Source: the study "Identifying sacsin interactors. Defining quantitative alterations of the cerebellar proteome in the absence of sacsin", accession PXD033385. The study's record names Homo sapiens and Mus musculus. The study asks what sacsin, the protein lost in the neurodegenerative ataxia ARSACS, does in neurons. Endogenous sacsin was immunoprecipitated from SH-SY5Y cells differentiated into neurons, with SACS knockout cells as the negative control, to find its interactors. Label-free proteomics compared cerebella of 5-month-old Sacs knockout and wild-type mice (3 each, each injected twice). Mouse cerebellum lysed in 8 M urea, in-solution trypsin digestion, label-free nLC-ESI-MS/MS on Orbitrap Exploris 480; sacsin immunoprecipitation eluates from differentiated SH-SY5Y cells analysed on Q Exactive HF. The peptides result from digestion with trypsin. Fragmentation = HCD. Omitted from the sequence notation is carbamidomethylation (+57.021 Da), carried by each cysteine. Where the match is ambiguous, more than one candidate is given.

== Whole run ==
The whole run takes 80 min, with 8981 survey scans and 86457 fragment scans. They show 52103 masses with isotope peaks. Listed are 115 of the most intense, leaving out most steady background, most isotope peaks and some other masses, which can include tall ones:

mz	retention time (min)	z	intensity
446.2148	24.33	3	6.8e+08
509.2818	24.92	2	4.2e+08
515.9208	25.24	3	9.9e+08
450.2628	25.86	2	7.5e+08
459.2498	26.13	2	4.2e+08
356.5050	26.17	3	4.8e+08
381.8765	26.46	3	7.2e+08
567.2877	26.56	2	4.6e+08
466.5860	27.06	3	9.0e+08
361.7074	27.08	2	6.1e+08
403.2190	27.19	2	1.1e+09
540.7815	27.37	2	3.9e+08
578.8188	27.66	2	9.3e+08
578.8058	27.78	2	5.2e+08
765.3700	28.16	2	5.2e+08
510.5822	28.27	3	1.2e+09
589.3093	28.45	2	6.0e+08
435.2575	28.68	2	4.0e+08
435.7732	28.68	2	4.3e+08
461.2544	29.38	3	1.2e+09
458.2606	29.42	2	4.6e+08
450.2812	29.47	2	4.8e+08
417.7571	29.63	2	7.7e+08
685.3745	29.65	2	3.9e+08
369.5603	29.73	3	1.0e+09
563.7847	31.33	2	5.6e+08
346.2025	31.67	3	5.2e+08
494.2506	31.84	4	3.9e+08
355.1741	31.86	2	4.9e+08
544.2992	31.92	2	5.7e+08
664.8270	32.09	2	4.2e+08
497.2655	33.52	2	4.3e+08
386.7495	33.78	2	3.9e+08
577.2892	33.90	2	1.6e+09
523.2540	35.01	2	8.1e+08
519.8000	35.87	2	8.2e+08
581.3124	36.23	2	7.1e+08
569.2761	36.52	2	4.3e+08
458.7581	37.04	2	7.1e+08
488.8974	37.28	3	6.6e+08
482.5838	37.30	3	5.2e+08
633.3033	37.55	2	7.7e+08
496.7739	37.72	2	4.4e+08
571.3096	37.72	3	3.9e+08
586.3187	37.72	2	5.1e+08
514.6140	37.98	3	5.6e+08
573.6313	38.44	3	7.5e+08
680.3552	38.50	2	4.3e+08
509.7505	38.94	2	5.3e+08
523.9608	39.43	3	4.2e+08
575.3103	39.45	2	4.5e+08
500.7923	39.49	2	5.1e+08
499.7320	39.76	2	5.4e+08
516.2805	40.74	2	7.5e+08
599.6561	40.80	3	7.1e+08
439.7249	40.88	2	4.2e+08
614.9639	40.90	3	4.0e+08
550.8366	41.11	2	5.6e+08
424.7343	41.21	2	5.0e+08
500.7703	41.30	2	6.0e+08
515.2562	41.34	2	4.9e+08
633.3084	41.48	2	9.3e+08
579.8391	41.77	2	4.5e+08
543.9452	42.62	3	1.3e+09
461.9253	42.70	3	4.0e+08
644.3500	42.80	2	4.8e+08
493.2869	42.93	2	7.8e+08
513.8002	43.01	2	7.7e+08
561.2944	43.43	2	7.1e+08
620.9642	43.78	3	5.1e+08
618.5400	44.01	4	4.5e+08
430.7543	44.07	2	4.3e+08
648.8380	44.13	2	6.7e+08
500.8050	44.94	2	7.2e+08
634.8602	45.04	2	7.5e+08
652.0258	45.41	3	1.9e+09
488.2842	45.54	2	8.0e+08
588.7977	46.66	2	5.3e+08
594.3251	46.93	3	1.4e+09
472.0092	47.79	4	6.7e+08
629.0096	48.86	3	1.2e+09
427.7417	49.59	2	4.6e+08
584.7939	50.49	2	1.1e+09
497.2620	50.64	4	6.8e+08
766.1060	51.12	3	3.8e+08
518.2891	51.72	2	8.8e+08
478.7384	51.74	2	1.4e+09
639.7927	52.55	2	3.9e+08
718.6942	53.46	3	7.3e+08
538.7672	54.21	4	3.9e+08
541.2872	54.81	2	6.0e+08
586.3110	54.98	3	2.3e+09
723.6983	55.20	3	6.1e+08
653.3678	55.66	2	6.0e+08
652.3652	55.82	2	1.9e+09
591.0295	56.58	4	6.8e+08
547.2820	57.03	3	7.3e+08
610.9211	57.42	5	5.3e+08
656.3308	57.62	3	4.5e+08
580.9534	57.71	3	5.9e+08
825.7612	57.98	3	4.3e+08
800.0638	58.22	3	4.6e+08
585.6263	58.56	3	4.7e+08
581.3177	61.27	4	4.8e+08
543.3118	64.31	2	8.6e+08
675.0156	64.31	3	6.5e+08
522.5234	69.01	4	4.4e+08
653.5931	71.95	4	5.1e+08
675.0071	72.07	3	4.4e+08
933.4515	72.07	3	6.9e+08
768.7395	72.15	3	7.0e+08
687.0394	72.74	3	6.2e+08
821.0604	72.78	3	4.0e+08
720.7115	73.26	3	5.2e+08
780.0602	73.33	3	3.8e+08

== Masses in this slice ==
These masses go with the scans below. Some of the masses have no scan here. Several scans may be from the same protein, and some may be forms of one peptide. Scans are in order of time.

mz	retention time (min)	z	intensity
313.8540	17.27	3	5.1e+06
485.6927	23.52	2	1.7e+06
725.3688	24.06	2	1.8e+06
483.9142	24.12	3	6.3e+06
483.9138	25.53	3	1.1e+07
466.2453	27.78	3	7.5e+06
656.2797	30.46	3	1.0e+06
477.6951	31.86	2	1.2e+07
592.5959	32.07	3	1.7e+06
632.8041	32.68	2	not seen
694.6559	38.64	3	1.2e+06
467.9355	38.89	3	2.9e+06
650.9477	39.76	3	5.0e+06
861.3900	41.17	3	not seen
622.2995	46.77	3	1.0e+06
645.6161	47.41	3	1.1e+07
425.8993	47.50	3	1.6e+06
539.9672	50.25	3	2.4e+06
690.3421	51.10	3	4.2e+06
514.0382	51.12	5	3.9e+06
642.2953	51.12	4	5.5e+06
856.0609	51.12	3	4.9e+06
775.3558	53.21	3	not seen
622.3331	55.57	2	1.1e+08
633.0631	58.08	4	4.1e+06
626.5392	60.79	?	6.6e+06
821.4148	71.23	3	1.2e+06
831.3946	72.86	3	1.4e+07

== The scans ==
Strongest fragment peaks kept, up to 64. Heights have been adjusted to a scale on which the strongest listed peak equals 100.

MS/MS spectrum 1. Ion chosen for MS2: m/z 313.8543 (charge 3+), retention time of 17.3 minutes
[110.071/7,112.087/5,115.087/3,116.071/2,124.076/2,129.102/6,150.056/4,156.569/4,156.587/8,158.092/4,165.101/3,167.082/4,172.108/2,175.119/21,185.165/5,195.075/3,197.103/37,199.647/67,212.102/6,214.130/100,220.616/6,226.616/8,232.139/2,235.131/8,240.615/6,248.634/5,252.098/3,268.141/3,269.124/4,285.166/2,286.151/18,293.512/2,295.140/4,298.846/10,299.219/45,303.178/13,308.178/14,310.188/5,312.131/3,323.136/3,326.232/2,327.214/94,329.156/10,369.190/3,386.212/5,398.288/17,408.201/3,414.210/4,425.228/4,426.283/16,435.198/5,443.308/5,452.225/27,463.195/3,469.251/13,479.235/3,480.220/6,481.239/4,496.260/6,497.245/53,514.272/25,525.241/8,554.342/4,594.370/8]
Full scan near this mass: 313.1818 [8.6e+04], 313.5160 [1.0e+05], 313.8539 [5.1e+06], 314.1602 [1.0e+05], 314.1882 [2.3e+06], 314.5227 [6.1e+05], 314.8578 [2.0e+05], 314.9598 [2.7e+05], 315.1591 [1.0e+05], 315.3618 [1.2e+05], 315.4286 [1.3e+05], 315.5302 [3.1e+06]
Fragment matches: {"112.087": "imm R-NH3", "158.092": "y1-NH3", "175.119": "y1", "197.103": "b2-NH3", "212.102": "int QT[Dehydrated]", "214.130": "b2", "248.634": "y4-H2O++", "285.166": "y2-H2O", "286.151": "y2-NH3", "299.219": "a3", "303.178": "y2", "308.178": "prec-NH3+++", "310.188": "b3-NH3", "327.214": "b3", "369.190": "y3-NH3", "386.212": "y3", "398.288": "a4", "426.283": "b4", "496.260": "y4-H2O", "497.245": "y4-NH3", "514.272": "y4", "554.342": "b5"}
Rank 1: GRLVQT[Dehydrated]QR - strong
Protein: V-type proton ATPase subunit E 1 (Atp6v1e1, P50518) (or a close relative)

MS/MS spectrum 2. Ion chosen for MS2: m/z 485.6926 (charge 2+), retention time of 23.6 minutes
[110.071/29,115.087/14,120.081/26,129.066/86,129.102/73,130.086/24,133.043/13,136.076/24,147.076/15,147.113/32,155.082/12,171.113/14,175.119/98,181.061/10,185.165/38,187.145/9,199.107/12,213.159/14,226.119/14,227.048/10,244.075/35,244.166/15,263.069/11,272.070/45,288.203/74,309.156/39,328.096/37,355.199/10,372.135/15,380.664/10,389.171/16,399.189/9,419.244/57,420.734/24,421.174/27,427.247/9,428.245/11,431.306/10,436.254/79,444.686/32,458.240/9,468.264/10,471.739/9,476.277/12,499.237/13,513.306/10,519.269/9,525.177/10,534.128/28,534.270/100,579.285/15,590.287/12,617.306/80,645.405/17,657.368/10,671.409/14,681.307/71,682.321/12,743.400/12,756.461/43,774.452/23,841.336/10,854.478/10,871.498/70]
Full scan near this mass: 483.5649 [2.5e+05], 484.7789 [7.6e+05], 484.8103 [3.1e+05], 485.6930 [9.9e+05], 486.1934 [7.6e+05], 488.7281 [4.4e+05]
Fragment matches: {"133.043": "imm C(cam)", "175.119": "y1", "272.070": "b2-H2O", "288.203": "y2", "389.171": "y6-CH4SO++", "419.244": "y3", "421.174": "y6++", "534.128": "b4-H2O", "534.270": "y4", "617.306": "y5-CH4SO", "681.307": "y5", "841.336": "y6"}
Rank 1: ECM[Oxidation]DMLR - very strong
Protein: Glutaminase kidney isoform, mitochondrial (Gls, D3Z7P3)

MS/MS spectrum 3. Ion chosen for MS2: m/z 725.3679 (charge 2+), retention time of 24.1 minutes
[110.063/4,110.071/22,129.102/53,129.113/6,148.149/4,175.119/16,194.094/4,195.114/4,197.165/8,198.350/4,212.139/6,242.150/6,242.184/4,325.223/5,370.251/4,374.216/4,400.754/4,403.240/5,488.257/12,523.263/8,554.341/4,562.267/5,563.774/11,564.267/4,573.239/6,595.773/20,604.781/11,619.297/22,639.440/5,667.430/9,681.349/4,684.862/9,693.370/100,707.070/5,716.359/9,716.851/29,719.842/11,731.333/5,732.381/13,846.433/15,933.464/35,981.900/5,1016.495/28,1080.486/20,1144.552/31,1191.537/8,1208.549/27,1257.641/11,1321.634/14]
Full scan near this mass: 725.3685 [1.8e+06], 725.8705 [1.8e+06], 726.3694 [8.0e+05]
Fragment matches: {"129.113": "imm R", "175.119": "y1", "242.150": "int IQ", "242.184": "b2", "370.251": "b3", "374.216": "y3", "488.257": "y4", "595.773": "y10-H2O++", "604.781": "y10++", "619.297": "y5", "693.370": "prec-CH4SO++", "716.359": "prec-H2O++", "716.851": "prec-NH3++", "732.381": "y6", "846.433": "y7", "933.464": "y8", "1016.495": "y9-CH4SO", "1080.486": "y9", "1144.552": "y10-CH4SO", "1191.537": "y10-NH3", "1208.549": "y10", "1257.641": "y11-CH4SO", "1321.634": "y11"}
Rank 1: KIQM[Oxidation]SNLMNQAR - very strong
Protein: V-type proton ATPase subunit E 1 (Atp6v1e1, P50518)

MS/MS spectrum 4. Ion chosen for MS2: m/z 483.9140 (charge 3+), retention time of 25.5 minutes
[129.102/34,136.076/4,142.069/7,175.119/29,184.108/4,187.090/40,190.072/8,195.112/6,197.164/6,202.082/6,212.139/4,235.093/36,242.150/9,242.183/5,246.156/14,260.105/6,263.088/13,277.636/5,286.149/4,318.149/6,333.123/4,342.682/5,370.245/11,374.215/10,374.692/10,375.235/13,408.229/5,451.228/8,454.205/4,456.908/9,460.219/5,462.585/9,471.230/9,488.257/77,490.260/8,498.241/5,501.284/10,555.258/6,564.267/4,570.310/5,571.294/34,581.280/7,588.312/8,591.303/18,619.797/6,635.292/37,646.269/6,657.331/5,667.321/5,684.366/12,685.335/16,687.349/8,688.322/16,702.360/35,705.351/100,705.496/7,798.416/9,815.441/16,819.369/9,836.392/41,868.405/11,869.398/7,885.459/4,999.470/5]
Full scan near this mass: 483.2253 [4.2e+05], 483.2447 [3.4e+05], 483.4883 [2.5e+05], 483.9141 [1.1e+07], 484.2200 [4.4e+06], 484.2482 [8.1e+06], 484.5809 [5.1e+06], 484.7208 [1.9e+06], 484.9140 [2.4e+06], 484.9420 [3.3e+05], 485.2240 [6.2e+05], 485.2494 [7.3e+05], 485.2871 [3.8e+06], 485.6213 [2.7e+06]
The same neutral mass as scan 3, at another charge. A modification may sit on another residue here, which would move the fragments between the two sites. Shared peaks include scan 3's b2, b3, y1, y3 and y4.
Fragment matches: {"175.119": "y1", "202.082": "int SN", "242.150": "int IQ", "242.183": "b2", "246.156": "y2", "260.105": "int QM", "286.149": "b5-NH3++", "318.149": "y5++", "333.123": "int MSN", "342.682": "b6-H2O++", "370.245": "b3", "374.215": "y3", "374.692": "y6++", "408.229": "b7++", "460.219": "int IQMS", "462.585": "prec-CH4SO+++", "471.230": "y4-NH3", "488.257": "y4", "501.284": "b4", "570.310": "b5-H2O", "571.294": "b5-NH3", "588.312": "b5", "635.292": "y5", "685.335": "b6-NH3", "702.360": "b6", "798.416": "b7-NH3", "815.441": "b7"}
Rank 1: KIQMSNLM[Oxidation]NQAR - very strong
Protein: V-type proton ATPase subunit E 1 (Atp6v1e1, P50518)
Likely co-fragmented peptide: MMNTDLSR, charge 2, m/z 484.22; its peaks: b2 263.088, y3 375.235, y4 490.260, y6 705.351, y7 836.392

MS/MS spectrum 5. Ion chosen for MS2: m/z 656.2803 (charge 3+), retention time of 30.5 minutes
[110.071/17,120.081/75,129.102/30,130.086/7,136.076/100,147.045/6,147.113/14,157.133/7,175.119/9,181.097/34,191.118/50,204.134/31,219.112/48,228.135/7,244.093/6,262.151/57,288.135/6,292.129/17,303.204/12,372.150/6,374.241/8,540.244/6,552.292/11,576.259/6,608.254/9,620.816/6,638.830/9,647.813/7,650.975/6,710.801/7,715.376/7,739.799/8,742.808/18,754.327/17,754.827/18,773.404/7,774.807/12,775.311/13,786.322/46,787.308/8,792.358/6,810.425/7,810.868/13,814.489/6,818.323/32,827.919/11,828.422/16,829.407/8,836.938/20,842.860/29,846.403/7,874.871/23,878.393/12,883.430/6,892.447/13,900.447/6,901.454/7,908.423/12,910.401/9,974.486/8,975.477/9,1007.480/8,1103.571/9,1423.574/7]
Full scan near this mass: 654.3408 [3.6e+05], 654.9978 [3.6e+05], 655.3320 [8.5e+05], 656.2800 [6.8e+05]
Fragment matches: {"120.081": "imm F", "136.076": "imm Y", "175.119": "y1", "191.118": "a2", "219.112": "b2", "262.151": "y2", "540.244": "y4", "576.259": "y9-CH4SO++", "608.254": "y9++", "742.808": "y12-CH4SO++", "774.807": "y12++", "775.311": "y12++ isotope", "786.322": "y13-CH4SO++", "787.308": "b13-NH3++", "818.323": "y13++", "842.860": "y14-CH4SO++", "874.871": "y14++", "910.401": "y15++"}
Rank 1: FALSAM[Oxidation]DM[Oxidation]EQRDYDSR - very strong
Protein: Glutaminase kidney isoform, mitochondrial (Gls, D3Z7P3)

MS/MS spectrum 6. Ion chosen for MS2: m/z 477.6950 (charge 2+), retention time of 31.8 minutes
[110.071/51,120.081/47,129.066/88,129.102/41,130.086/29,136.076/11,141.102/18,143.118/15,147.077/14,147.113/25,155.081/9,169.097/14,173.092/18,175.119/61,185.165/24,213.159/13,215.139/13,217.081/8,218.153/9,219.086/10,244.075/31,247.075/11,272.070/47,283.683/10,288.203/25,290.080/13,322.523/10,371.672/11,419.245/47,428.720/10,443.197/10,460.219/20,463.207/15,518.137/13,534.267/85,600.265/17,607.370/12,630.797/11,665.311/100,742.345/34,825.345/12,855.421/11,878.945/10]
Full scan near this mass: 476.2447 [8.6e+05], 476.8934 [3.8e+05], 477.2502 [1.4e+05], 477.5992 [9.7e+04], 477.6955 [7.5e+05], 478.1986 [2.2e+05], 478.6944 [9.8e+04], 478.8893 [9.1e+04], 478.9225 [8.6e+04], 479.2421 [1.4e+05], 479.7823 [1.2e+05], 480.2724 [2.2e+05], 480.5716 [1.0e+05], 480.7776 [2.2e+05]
Against scan 2, this peptide measures about 16.00 Da lighter. Recurring here: scan 2's y1, y2, y3 and y4. Moved by the same mass: that scan's y5 to 665.311, y6 to 825.345.
Fragment matches: {"175.119": "y1", "272.070": "b2-H2O", "288.203": "y2", "290.080": "b2", "419.245": "y3", "518.137": "b4-H2O", "534.267": "y4", "665.311": "y5", "825.345": "y6"}
Rank 1: ECMDMLR - very strong
Protein: Glutaminase kidney isoform, mitochondrial (Gls, D3Z7P3)
Likely co-fragmented peptide: APFEEIAAHCGAR, charge 3, m/z 476.89; its peaks: b2 169.097, y4 463.207, y5 600.265, y7 742.345, y8 855.421

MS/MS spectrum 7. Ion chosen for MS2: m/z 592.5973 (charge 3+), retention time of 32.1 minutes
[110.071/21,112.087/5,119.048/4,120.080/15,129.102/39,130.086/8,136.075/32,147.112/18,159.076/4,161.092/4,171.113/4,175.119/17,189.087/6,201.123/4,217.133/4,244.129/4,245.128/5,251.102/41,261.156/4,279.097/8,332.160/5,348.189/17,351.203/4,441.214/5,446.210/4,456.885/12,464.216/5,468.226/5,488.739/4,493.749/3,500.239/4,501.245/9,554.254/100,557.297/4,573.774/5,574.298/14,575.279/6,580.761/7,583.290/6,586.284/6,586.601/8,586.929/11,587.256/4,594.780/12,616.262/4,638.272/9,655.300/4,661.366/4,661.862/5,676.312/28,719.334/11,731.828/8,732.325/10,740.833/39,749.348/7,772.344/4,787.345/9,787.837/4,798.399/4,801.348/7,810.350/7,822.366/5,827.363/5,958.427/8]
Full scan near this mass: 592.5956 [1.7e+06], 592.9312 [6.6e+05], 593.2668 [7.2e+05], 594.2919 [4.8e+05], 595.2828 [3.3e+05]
Fragment matches: {"112.087": "imm R-NH3", "136.075": "imm Y", "175.119": "y1", "251.102": "a2", "279.097": "b2", "456.885": "y9+++", "468.226": "y6++", "501.245": "y3", "554.254": "y11+++", "580.761": "b8++", "586.601": "prec-H2O+++", "586.929": "prec-NH3+++", "594.780": "y8-NH3++", "638.272": "b9++", "676.312": "y9-NH3++", "740.833": "y10-NH3++", "749.348": "y10++", "822.366": "y11-NH3++"}
Rank 1: DYEYNRYRDYYR - strong
Protein: Heterogeneous nuclear ribonucleoprotein U-like protein 2 (Hnrnpul2, Q00PI9)

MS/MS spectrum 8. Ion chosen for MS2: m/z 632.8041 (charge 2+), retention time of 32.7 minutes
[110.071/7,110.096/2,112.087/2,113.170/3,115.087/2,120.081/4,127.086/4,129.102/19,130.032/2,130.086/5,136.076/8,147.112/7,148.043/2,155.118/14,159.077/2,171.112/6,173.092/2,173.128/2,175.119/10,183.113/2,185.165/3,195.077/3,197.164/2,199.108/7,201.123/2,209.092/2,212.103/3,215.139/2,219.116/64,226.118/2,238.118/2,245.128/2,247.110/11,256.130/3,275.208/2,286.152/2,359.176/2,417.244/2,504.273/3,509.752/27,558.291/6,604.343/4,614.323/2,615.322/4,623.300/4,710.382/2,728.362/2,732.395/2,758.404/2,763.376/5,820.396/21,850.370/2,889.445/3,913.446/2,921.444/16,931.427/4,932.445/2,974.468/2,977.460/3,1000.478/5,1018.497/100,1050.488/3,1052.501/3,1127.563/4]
Fragment matches: {"112.087": "imm R-NH3", "159.077": "int TG", "171.112": "int PT-CO", "173.128": "int SL-CO", "175.119": "y1", "183.113": "b2-CH4SO", "199.108": "int PT", "201.123": "int SL", "219.116": "a2", "238.118": "int PTG-H2O", "247.110": "b2", "256.130": "int PTG", "286.152": "y2-H2O", "417.244": "y3", "504.273": "y4", "509.752": "y10++", "558.291": "y5-NH3", "614.323": "y6-H2O", "763.376": "y7", "820.396": "y8", "921.444": "y9", "1000.478": "y10-H2O", "1018.497": "y10"}
Rank 1: M[Oxidation]VPTGMGASLER - very strong
Protein: Heterogeneous nuclear ribonucleoprotein M (Hnrnpm, Q9D0E1)

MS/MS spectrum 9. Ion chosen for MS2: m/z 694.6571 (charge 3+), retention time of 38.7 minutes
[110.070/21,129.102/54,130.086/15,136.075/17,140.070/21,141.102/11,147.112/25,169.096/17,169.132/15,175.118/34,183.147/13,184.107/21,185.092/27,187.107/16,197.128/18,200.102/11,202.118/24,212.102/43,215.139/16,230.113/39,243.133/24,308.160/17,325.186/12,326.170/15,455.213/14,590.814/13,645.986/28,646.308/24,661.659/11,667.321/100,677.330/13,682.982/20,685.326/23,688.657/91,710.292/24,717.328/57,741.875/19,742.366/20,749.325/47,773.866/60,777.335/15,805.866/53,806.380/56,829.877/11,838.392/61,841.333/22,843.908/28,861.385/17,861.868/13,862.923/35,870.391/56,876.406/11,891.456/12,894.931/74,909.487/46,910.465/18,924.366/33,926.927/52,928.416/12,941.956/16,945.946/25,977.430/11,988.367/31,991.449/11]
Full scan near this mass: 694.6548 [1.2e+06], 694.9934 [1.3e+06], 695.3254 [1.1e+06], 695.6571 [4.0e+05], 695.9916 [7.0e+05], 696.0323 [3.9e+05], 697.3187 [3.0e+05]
Fragment matches: {"141.102": "int PA-CO", "169.096": "int PA", "175.118": "y1", "197.128": "int TL-H2O", "202.118": "a2", "212.102": "b2-H2O", "215.139": "int TL", "230.113": "b2", "243.133": "int LE", "325.186": "b3-H2O", "326.170": "b3-NH3", "455.213": "b4-NH3", "688.657": "prec-H2O+++", "710.292": "y5", "749.325": "y12++", "773.866": "y13-CH4SO++", "777.335": "y6-CH4SO", "805.866": "y13++", "806.380": "b14-H2O++", "841.333": "y6", "861.385": "y14-H2O++", "861.868": "y14-NH3++", "870.391": "y14++", "894.931": "y15-CH4SO++", "924.366": "y7-CH4SO", "926.927": "y15++", "988.367": "y7"}
Rank 1: QTLELARNPAM[Oxidation]MQEM[Oxidation]MR - weak; else QTLELARNPAM[Oxidation]MQEMM[Oxidation]R - very weak; else QTLEIARNPAM[Oxidation]MQEM[Oxidation]MR - very weak
Protein: Ubiquilin-1 (Ubqln1, Q8R317) (or a close relative)

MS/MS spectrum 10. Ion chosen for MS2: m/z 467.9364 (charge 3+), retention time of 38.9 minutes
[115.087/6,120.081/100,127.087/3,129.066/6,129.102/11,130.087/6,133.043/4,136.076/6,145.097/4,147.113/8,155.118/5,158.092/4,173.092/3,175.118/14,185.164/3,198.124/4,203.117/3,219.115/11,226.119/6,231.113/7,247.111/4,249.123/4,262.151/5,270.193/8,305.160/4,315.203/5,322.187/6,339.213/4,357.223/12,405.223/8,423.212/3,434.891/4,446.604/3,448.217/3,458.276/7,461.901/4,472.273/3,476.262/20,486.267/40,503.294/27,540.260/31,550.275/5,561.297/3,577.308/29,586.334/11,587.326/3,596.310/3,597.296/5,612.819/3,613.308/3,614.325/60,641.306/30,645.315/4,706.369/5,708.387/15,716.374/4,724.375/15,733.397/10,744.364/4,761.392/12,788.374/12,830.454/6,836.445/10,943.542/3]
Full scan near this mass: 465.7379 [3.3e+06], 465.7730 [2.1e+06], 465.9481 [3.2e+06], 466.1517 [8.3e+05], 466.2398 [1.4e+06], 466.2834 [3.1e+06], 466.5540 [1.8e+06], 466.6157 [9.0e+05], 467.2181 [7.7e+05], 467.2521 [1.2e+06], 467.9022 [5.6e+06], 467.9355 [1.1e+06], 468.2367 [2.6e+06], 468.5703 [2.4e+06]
Fragment matches: {"129.102": "y1-H2O", "130.087": "y1-NH3", "133.043": "imm C(cam)", "147.113": "y1", "219.115": "a2", "247.111": "b2", "315.203": "y3", "446.604": "prec-CH4SO+++", "472.273": "y8++", "830.454": "y7", "943.542": "y8"}
Rank 1: M[Oxidation]VVLLCNLKPAK - strong
Protein: Aminoacyl tRNA synthase complex-interacting multifunctional protein 1 (Aimp1, P31230)
Likely co-fragmented peptide: RISEQFTAM[Oxidation]FR, charge 3, m/z 467.90; its peaks: y1 175.118, b2 270.193, y2 322.187, b3 357.223, b4 486.267, y4 540.260, b5 614.325, y5 641.306, b6 761.392, y6 788.374

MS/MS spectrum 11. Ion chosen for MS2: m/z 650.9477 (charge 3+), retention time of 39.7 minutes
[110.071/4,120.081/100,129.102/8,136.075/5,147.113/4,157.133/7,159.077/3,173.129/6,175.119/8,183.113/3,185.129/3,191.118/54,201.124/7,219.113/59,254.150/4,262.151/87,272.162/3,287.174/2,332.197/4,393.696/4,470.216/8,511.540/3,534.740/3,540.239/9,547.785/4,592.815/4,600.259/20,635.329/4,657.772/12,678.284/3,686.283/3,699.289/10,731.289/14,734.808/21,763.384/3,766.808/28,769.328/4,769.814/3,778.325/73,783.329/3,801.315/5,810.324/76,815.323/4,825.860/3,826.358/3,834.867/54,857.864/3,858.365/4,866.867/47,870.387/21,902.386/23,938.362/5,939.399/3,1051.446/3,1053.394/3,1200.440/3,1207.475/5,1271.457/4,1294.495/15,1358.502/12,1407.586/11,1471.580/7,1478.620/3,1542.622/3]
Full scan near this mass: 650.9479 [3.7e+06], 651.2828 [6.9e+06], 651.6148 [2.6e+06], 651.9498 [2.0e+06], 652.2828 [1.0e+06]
Against scan 5, this peptide measures about 16.00 Da lighter. Shared peaks include scan 5's b2, y1, y2 and y4. Moved by the same mass, divided by the ion's charge: scan 5's y9++ to 600.259, y12++ to 766.808, y13++ to 810.324, y14++ to 866.867, y15++ to 902.386.
Fragment matches: {"120.081": "imm F", "136.075": "imm Y", "157.133": "int AL-CO", "159.077": "int SA", "173.129": "int LS-CO", "175.119": "y1", "183.113": "int LS-H2O", "185.129": "int AL", "191.118": "a2", "201.124": "int LS", "219.113": "b2", "254.150": "int ALS-H2O", "262.151": "y2", "272.162": "int ALS", "332.197": "b3", "470.216": "y7++", "534.740": "y8++", "540.239": "y4", "600.259": "y9++", "657.772": "y10++", "699.289": "y11-CH4SO++", "731.289": "y11++", "734.808": "y12-CH4SO++", "766.808": "y12++", "778.325": "y13-CH4SO++", "801.315": "y13-H2O++", "810.324": "y13++", "834.867": "y14-CH4SO++", "857.864": "y14-H2O++", "858.365": "y14-H2O++ isotope", "866.867": "y14++", "870.387": "y15-CH4SO++", "902.386": "y15++", "1051.446": "y8-NH3"}
Rank 1: FALSAM[Oxidation]DMEQRDYDSR - very strong
Protein: Glutaminase kidney isoform, mitochondrial (Gls, D3Z7P3)

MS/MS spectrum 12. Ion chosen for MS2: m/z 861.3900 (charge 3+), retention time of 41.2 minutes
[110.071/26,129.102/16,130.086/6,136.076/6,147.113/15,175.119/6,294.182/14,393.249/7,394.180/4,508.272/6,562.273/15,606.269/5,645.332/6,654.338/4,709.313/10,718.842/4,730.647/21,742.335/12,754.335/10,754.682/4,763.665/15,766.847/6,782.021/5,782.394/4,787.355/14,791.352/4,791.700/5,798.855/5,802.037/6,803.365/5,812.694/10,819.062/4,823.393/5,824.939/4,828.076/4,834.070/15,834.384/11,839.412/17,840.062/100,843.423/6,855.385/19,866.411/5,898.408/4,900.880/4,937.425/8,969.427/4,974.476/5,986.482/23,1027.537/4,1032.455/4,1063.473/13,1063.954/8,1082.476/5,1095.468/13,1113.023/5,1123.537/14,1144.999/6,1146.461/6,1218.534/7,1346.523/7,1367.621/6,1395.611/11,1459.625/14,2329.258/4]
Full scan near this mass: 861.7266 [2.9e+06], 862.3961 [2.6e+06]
Fragment matches: {"110.071": "imm H", "129.102": "y1-H2O", "130.086": "y1-NH3", "147.113": "y1", "294.182": "y2", "393.249": "y3", "394.180": "b6++", "508.272": "y4", "562.273": "y9++", "645.332": "y5", "654.338": "y11++", "782.394": "y6", "787.355": "b6", "798.855": "b13++", "839.412": "y7", "840.062": "prec-CH4SO+++", "855.385": "prec-H2O+++", "866.411": "y15-CH4SO++", "898.408": "y15++", "900.880": "b15++", "969.427": "b16++", "986.482": "y8", "1095.468": "b18++", "1123.537": "y9", "1144.999": "b19++", "1146.461": "b9", "1218.534": "b20++", "1346.523": "b11", "1459.625": "b12"}
Rank 1: DRWNNTPM[Oxidation]DEALHFGHHDVFK - very strong
Protein: Glutaminase kidney isoform, mitochondrial (Gls, D3Z7P3)

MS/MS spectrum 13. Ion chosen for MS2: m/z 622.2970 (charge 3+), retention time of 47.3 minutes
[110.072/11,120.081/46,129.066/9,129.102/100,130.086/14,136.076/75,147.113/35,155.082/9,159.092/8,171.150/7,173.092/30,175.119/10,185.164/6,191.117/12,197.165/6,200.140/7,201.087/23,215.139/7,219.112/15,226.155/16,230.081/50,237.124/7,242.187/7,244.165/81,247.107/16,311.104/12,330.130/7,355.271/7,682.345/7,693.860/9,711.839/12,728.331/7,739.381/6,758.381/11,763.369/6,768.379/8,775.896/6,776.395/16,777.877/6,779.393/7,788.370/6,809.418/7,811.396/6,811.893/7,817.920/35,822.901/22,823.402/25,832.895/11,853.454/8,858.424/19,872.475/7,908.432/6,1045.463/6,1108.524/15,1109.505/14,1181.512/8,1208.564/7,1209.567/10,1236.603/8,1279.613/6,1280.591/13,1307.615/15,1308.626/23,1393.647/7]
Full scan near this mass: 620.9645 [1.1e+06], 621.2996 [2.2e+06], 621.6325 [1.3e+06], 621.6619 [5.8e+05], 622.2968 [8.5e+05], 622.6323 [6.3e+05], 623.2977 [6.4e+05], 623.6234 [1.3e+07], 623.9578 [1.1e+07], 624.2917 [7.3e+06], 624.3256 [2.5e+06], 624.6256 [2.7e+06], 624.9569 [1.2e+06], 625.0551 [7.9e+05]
Fragment matches: {"120.081": "imm F", "129.102": "y1-H2O", "130.086": "y1-NH3", "147.113": "y1", "173.092": "a2", "201.087": "b2", "330.130": "b3", "711.839": "y12++", "768.379": "y13++", "779.393": "y6", "832.895": "y14++", "908.432": "y7", "1108.524": "y9", "1236.603": "y10"}
Rank 1: AEEIDAKAEEEFNIEK - very strong
Protein: V-type proton ATPase subunit E 1 (Atp6v1e1, P50518) (or a close relative)

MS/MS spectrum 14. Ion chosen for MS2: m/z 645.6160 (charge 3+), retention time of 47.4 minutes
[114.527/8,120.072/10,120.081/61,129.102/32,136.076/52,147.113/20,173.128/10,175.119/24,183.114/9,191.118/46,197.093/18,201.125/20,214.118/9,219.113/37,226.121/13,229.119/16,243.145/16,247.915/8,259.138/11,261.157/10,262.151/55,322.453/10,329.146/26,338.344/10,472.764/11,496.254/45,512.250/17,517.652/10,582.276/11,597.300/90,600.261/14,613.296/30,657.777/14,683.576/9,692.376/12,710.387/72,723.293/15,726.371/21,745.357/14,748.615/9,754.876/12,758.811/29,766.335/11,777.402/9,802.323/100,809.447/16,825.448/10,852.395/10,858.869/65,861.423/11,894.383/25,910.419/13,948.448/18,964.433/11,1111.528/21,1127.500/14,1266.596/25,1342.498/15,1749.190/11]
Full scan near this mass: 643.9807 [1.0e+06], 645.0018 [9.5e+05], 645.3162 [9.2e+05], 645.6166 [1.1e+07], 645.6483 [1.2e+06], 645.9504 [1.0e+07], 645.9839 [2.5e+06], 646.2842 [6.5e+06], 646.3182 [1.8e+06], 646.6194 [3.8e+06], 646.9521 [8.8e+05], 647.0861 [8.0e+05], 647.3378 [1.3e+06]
Compared with scan 11, the neutral mass is about 16.00 Da lighter. Shared peaks include that scan's b2, y1, y2, y9++ and y10++. Shifted by that mass, divided by the ion's charge: that scan's y11++ to 723.293, y12++ to 758.811, y13++ to 802.323, y14++ to 858.869, y15++ to 894.383.
Fragment matches: {"120.081": "imm F", "136.076": "imm Y", "175.119": "y1", "191.118": "a2", "219.113": "b2", "262.151": "y2", "600.261": "y9++", "657.777": "y10++", "723.293": "y11++", "758.811": "y12++", "802.323": "y13++", "858.869": "y14++", "894.383": "y15++"}
Rank 1: FALSAMDMEQRDYDSR - very strong
Protein: Glutaminase kidney isoform, mitochondrial (Gls, D3Z7P3)

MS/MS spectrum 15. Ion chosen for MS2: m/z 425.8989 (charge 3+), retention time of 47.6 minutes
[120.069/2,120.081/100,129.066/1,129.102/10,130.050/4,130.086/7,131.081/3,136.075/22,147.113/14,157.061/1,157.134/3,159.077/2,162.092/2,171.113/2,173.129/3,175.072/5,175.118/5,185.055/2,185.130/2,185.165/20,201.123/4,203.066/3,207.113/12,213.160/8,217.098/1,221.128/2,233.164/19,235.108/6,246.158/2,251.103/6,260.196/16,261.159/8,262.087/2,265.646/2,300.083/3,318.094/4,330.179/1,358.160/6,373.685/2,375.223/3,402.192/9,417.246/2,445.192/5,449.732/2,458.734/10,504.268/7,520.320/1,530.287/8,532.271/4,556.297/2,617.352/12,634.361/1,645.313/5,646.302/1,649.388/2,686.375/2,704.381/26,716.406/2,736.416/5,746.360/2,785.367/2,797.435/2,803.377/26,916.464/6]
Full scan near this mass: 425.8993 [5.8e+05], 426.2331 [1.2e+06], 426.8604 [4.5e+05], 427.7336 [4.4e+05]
Fragment matches: {"120.081": "imm F", "131.081": "int GT-CO", "159.077": "int GT", "171.113": "int LG", "175.118": "y1", "185.165": "a2", "213.160": "b2", "233.164": "int LF-CO", "246.158": "y2", "261.159": "int LF", "265.646": "y4++", "373.685": "y6++", "402.192": "y7++", "449.732": "y8-H2O++", "458.734": "y8++", "530.287": "y4", "532.271": "y9++", "645.313": "y5", "746.360": "y6", "785.367": "y7-H2O", "803.377": "y7", "916.464": "y8"}
Rank 1: VLFLGTDHFAR - very strong
Protein: Methionyl-tRNA formyltransferase, mitochondrial (Mtfmt, Q9D799)

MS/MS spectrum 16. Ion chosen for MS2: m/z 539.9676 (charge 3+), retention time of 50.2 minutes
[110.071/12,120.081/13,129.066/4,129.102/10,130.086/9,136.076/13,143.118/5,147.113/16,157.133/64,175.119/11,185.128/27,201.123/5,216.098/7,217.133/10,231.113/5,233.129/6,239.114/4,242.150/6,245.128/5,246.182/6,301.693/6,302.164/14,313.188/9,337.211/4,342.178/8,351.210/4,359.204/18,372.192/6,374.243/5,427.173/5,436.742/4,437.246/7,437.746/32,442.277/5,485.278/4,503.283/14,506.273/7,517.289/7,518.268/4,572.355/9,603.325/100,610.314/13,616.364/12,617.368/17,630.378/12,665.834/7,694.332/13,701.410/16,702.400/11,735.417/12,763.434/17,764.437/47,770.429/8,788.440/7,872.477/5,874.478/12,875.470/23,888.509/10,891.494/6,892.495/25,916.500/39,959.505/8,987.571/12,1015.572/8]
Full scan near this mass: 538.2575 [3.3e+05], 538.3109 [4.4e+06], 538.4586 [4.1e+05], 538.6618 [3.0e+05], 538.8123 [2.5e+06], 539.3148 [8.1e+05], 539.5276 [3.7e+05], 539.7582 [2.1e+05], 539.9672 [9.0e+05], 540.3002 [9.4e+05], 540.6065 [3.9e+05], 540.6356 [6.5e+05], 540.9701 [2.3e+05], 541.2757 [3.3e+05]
Fragment matches: {"120.081": "b2-NH3++", "175.119": "y1", "245.128": "y2-NH3", "302.164": "y5++", "342.178": "y3-NH3", "351.210": "b6++", "359.204": "y3", "506.273": "y4", "517.289": "b4", "603.325": "y5", "630.378": "b5", "701.410": "b6", "702.400": "y6", "770.429": "b7-H2O", "788.440": "b7", "888.509": "a8", "916.500": "b8", "987.571": "a9", "1015.572": "b9"}
Rank 1: VRNFLASQVPFPSR - very strong
Protein: 3-hydroxyacyl-CoA dehydrogenase type-2 (Hsd17b10, O08756)

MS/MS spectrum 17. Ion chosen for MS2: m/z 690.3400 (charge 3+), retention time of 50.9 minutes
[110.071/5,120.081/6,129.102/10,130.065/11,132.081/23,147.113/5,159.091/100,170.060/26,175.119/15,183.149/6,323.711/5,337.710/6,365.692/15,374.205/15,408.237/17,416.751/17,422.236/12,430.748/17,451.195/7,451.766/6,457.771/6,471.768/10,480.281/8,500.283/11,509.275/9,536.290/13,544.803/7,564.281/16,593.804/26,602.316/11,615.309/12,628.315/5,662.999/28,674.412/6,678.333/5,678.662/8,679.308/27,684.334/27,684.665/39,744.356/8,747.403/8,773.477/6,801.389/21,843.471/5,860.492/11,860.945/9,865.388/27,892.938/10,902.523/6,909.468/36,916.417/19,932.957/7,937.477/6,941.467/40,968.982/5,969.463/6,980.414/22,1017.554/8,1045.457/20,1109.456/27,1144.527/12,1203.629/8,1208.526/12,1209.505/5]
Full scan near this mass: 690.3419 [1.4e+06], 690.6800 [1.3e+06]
Fragment matches: {"110.071": "imm H", "159.091": "imm W", "175.119": "y1", "365.692": "b6-NH3++", "374.205": "b6++", "422.236": "b7-NH3++", "430.748": "b7++", "451.195": "y3", "471.768": "b8-NH3++", "480.281": "b8++", "500.283": "y4-CH4SO", "544.803": "b9++", "564.281": "y4", "593.804": "b10-NH3++", "602.316": "b10++", "615.309": "y5-CH4SO", "674.412": "int PIRHGI", "679.308": "y5", "684.334": "prec-NH3+++", "684.665": "prec-NH3+++ isotope", "744.356": "b12-NH3++", "747.403": "b6", "801.389": "y6-CH4SO", "860.492": "b7", "860.945": "y14-CH4SO++", "865.388": "y6", "892.938": "y14++", "909.468": "y15-CH4SO++", "916.417": "y7-CH4SO", "932.957": "y15-NH3++", "941.467": "y15++", "980.414": "y7", "1045.457": "y8-CH4SO", "1109.456": "y8", "1144.527": "y9-CH4SO", "1203.629": "b10", "1208.526": "y9"}
Rank 1: WPIRHGIVEDWDLM[Oxidation]ER isolated at M+1 - very strong
Protein: Actin-related protein 3 (Actr3, Q99JY9) (or a close relative)

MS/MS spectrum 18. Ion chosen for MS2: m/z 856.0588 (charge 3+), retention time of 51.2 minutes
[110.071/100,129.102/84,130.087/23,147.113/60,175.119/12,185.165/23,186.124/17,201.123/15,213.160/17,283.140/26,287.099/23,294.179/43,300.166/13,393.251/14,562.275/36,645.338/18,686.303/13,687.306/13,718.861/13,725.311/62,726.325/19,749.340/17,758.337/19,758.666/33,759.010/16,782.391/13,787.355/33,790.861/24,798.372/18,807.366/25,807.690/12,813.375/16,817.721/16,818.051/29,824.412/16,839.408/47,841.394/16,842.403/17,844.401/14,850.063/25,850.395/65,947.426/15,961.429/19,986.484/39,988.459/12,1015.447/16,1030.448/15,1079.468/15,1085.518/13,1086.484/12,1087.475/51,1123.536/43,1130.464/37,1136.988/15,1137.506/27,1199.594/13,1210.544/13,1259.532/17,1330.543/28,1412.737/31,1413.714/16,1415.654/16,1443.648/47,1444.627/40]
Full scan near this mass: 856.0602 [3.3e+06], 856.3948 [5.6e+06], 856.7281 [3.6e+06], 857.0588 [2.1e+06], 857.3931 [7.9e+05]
Against scan 12, this peptide measures about 15.99 Da lighter. The peaks in common include that scan's y2, y3, y5, y6, y7, y8, y9 and y9++. Shifted by that mass, divided by the ion's charge: that scan's b9 to 1130.464, b11 to 1330.543, b12 to 1443.648, b13++ to 790.861, b16++ to 961.429.
Fragment matches: {"110.071": "imm H", "129.102": "y1-H2O", "130.087": "y1-NH3", "147.113": "y1", "294.179": "y2", "393.251": "y3", "562.275": "y9++", "645.338": "y5", "686.303": "b5", "718.861": "y12++", "782.391": "y6", "787.355": "b6", "790.861": "b13++", "817.721": "y20+++", "818.051": "y20+++ isotope", "839.408": "y7", "850.063": "prec-H2O+++", "850.395": "prec-NH3+++", "961.429": "b16++", "986.484": "y8", "1015.447": "b8", "1087.475": "b18++", "1123.536": "y9", "1130.464": "b9", "1136.988": "b19++", "1210.544": "b20++", "1259.532": "b10", "1330.543": "b11", "1443.648": "b12"}
Rank 1: DRWNNTPMDEALHFGHHDVFK - very strong
Protein: Glutaminase kidney isoform, mitochondrial (Gls, D3Z7P3)

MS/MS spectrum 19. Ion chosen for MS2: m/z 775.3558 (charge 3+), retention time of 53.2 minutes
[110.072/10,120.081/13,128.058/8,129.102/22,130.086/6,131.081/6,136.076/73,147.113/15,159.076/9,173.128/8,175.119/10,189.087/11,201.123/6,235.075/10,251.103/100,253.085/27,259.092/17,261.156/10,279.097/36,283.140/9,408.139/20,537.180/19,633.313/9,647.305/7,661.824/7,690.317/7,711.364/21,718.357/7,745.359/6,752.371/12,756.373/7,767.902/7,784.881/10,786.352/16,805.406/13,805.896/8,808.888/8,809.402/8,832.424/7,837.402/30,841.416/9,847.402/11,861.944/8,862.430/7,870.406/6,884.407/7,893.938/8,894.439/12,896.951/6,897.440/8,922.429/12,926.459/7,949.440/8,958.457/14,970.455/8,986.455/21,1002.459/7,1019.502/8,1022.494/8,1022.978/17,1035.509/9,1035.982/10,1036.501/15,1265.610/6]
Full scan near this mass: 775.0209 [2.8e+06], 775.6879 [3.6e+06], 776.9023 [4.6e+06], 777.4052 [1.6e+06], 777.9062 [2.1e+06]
Fragment matches: {"110.072": "imm H", "120.081": "imm F", "136.076": "imm Y", "173.128": "int SI-CO", "189.087": "y2-CH4SO", "201.123": "int SI", "235.075": "y2-H2O", "251.103": "a2", "253.085": "y2", "259.092": "int EE", "279.097": "b2", "408.139": "b3", "537.180": "b4", "752.371": "y7", "786.352": "b13++", "808.888": "y14++", "837.402": "y15++", "861.944": "y16-CH4SO++", "884.407": "b15++", "893.938": "y16++", "894.439": "y16++ isotope", "926.459": "y17-CH4SO++", "949.440": "b16-NH3++", "958.457": "y17++", "986.455": "b17++", "1022.978": "y18++", "1035.982": "b18++"}
Rank 1: DYEEIGPSICRHNPVFGVM[Oxidation]S isolated at M+1 - strong
Protein: Actin-related protein 3 (Actr3, Q99JY9)

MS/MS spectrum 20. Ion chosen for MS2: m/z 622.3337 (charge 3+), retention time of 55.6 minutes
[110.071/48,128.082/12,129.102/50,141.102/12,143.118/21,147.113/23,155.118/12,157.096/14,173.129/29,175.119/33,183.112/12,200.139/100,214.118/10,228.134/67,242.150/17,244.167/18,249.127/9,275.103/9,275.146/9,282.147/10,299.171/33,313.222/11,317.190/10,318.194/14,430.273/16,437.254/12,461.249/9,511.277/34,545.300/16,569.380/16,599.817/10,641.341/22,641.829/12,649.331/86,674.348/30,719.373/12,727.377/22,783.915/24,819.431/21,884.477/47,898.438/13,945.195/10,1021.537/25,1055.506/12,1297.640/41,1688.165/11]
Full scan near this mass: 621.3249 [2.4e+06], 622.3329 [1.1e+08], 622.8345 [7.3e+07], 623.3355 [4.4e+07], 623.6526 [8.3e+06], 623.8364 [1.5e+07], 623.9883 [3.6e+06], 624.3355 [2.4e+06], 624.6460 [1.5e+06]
Fragment matches: {"110.071": "imm H", "129.102": "int GV-CO", "157.096": "int GV", "175.119": "y1", "200.139": "a2", "228.134": "b2", "242.150": "int ALG", "282.147": "b3-NH3", "299.171": "b3", "511.277": "y9++", "569.380": "y5", "649.331": "y11++", "727.377": "y13++", "783.915": "y14++", "819.431": "y15++", "884.477": "y8", "1021.537": "y9", "1297.640": "y11"}
Rank 1: NLALGVP[Oxidation]YHGEEPLALR - moderate
Protein: Spectrin beta chain (Sptb, Q3UGX2), if the peptide is right

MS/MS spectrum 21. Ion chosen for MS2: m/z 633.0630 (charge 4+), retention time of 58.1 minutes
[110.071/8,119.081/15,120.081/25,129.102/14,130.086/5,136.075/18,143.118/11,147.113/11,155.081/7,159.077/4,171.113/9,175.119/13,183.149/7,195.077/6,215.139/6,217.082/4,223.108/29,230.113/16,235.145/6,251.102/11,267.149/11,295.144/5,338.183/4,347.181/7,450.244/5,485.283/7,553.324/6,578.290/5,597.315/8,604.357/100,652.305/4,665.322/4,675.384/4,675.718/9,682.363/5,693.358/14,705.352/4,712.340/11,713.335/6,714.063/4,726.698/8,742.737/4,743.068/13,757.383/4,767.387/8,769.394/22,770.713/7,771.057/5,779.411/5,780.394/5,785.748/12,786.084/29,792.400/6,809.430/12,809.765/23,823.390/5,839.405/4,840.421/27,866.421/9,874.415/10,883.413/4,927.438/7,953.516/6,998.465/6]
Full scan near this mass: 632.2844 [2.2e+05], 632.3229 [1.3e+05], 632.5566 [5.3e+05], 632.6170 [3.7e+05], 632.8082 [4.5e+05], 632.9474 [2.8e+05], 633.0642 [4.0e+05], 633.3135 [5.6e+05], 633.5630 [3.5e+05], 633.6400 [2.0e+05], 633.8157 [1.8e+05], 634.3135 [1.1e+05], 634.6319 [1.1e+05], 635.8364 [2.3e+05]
Fragment matches: {"110.071": "imm H", "175.119": "y1", "230.113": "b2", "553.324": "y4", "682.363": "y5", "767.387": "y19+++", "769.394": "y6", "953.516": "y8"}
Rank 1: TQELNM[Oxidation]LREQTSELASELQHR - strong
Protein: GRIP1-associated protein 1 (Gripap1, Q8VD04)
Likely co-fragmented peptide: FFQPTEM[Oxidation]ASQDFFQR, charge 3, m/z 632.28; its peaks: b2 295.144, y3 450.244, y4 597.315, y5 712.340, y8 998.465

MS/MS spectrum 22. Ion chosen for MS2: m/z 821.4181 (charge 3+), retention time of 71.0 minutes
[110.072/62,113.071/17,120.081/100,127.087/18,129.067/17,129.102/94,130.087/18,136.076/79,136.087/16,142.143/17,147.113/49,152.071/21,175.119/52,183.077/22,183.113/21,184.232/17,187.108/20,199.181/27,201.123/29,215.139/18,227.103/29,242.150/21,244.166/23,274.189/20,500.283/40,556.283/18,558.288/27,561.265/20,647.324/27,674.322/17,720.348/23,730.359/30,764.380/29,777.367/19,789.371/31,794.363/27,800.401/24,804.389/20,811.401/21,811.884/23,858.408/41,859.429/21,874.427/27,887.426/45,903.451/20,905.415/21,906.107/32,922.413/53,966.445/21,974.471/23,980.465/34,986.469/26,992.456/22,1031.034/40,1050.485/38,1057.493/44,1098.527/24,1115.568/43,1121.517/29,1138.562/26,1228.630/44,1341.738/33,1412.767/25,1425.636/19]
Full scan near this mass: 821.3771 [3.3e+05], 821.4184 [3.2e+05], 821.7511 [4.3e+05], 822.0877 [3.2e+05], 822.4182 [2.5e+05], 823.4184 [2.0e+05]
Fragment matches: {"175.119": "y1", "187.108": "b2", "274.189": "y2", "500.283": "y4", "558.288": "b10++", "561.265": "y9++", "647.324": "y5", "730.359": "y6-CH4SO", "794.363": "y6", "922.413": "y7", "974.471": "y16++", "986.469": "y8-CH4SO", "1031.034": "y17++", "1050.485": "y8", "1098.527": "b10-NH3", "1115.568": "b10", "1121.517": "y9", "1138.562": "y19++", "1228.630": "b11", "1341.738": "b12", "1412.767": "b13"}
Rank 1: VSNTLESRLDLIAQQM[Oxidation]M[Oxidation]PEVR - very strong
Protein: V-type proton ATPase subunit E 1 (Atp6v1e1, P50518)

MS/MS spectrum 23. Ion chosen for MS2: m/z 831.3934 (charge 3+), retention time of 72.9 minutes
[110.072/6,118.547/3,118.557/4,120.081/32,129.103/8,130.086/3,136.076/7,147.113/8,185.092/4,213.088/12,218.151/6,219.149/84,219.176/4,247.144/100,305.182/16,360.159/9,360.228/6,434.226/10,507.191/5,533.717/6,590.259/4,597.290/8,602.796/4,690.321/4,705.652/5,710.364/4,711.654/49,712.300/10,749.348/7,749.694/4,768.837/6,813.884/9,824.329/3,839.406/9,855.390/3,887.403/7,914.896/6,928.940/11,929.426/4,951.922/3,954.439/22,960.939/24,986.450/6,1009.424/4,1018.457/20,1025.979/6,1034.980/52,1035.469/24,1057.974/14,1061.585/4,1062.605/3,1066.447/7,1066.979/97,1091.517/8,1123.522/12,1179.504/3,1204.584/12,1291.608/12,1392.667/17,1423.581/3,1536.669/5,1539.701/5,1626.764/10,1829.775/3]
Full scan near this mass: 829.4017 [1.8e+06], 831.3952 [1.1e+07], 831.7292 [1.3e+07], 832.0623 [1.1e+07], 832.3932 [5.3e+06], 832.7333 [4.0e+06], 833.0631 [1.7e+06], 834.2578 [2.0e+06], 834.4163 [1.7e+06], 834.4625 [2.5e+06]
Fragment matches: {"110.072": "imm H", "120.081": "imm F", "129.103": "y1-H2O", "130.086": "y1-NH3", "136.076": "imm Y", "147.113": "y1", "185.092": "int PD-CO", "213.088": "int PD", "218.151": "y2", "219.149": "a2", "247.144": "b2", "305.182": "y3", "360.228": "b3", "434.226": "y4", "507.191": "int PDFM[Oxidation]", "597.290": "y5", "602.796": "y10++", "710.364": "y6", "711.654": "y18+++", "749.348": "y19+++", "813.884": "y14++", "839.406": "y7", "887.403": "y15++", "928.940": "y16-CH4SO++", "951.922": "y16-H2O++", "954.439": "y8", "960.939": "y16++", "986.450": "y17-CH4SO++", "1018.457": "y17++", "1034.980": "y18-CH4SO++", "1057.974": "y18-H2O++", "1066.979": "y18++", "1091.517": "y19-CH4SO++", "1123.522": "y19++", "1204.584": "y10", "1291.608": "y11", "1392.667": "y12", "1626.764": "y14"}
Rank 1: FVIPDFM[Oxidation]SFTSHIDELYESAK - very strong
Protein: Glutaminase kidney isoform, mitochondrial (Gls, D3Z7P3)

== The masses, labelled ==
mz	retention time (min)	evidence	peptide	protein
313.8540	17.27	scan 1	GRLVQT[Dehydrated]QR	Atp6v1e1 (or a close relative)
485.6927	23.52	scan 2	ECM[Oxidation]DMLR	Gls
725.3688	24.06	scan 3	KIQM[Oxidation]SNLMNQAR	Atp6v1e1
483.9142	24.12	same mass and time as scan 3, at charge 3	KIQM[Oxidation]SNLMNQAR	Atp6v1e1
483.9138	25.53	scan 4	KIQMSNLM[Oxidation]NQAR	Atp6v1e1
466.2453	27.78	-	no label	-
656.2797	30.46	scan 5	FALSAM[Oxidation]DM[Oxidation]EQRDYDSR	Gls
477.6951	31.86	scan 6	ECMDMLR	Gls
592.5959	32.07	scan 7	DYEYNRYRDYYR	Hnrnpul2
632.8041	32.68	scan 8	M[Oxidation]VPTGMGASLER	Hnrnpm
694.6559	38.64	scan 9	QTLELARNPAM[Oxidation]MQEM[Oxidation]MR (site uncertain)	Ubqln1 (or a close relative)
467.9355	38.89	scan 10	M[Oxidation]VVLLCNLKPAK	Aimp1
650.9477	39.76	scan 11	FALSAM[Oxidation]DMEQRDYDSR	Gls
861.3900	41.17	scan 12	DRWNNTPM[Oxidation]DEALHFGHHDVFK	Gls
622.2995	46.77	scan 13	AEEIDAKAEEEFNIEK	Atp6v1e1 (or a close relative)
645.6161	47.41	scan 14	FALSAMDMEQRDYDSR	Gls
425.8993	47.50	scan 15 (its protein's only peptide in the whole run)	VLFLGTDHFAR	Mtfmt (rests on one peptide)
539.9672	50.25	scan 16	VRNFLASQVPFPSR	Hsd17b10
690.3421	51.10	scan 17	WPIRHGIVEDWDLM[Oxidation]ER isolated at M+1	Actr3 (or a close relative)
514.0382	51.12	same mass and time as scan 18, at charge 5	DRWNNTPMDEALHFGHHDVFK	Gls
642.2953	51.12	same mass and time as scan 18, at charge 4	DRWNNTPMDEALHFGHHDVFK	Gls
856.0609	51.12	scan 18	DRWNNTPMDEALHFGHHDVFK	Gls
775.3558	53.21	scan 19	DYEEIGPSICRHNPVFGVM[Oxidation]S isolated at M+1	Actr3
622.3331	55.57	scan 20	NLALGVP[Oxidation]YHGEEPLALR (uncertain)	Sptb, if the peptide is right
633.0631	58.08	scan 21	TQELNM[Oxidation]LREQTSELASELQHR	Gripap1
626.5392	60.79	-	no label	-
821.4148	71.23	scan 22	VSNTLESRLDLIAQQM[Oxidation]M[Oxidation]PEVR	Atp6v1e1
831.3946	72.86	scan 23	FVIPDFM[Oxidation]SFTSHIDELYESAK	Gls

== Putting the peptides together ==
- Scans 1, 3, 4, 13 and 22: 4 peptides of V-type proton ATPase subunit E 1 (Atp6v1e1, P50518). These scans cover residues 27-50, 69-80 and 192-212 of its 226 residues. 2 of the peptides could also come from a close relative.
- Scans 2, 5, 6, 11, 12, 14, 18 and 23: 4 peptides of Glutaminase kidney isoform, mitochondrial (Gls, D3Z7P3). These scans cover residues 182-188, 224-244, 577-592 and 622-642 of its 674 residues.
- Scans 17 and 19: 2 peptides of Actin-related protein 3 (Actr3, Q99JY9). These scans cover residues 76-91 and 399-418 of its 418 residues. 1 of the peptides could also come from a close relative.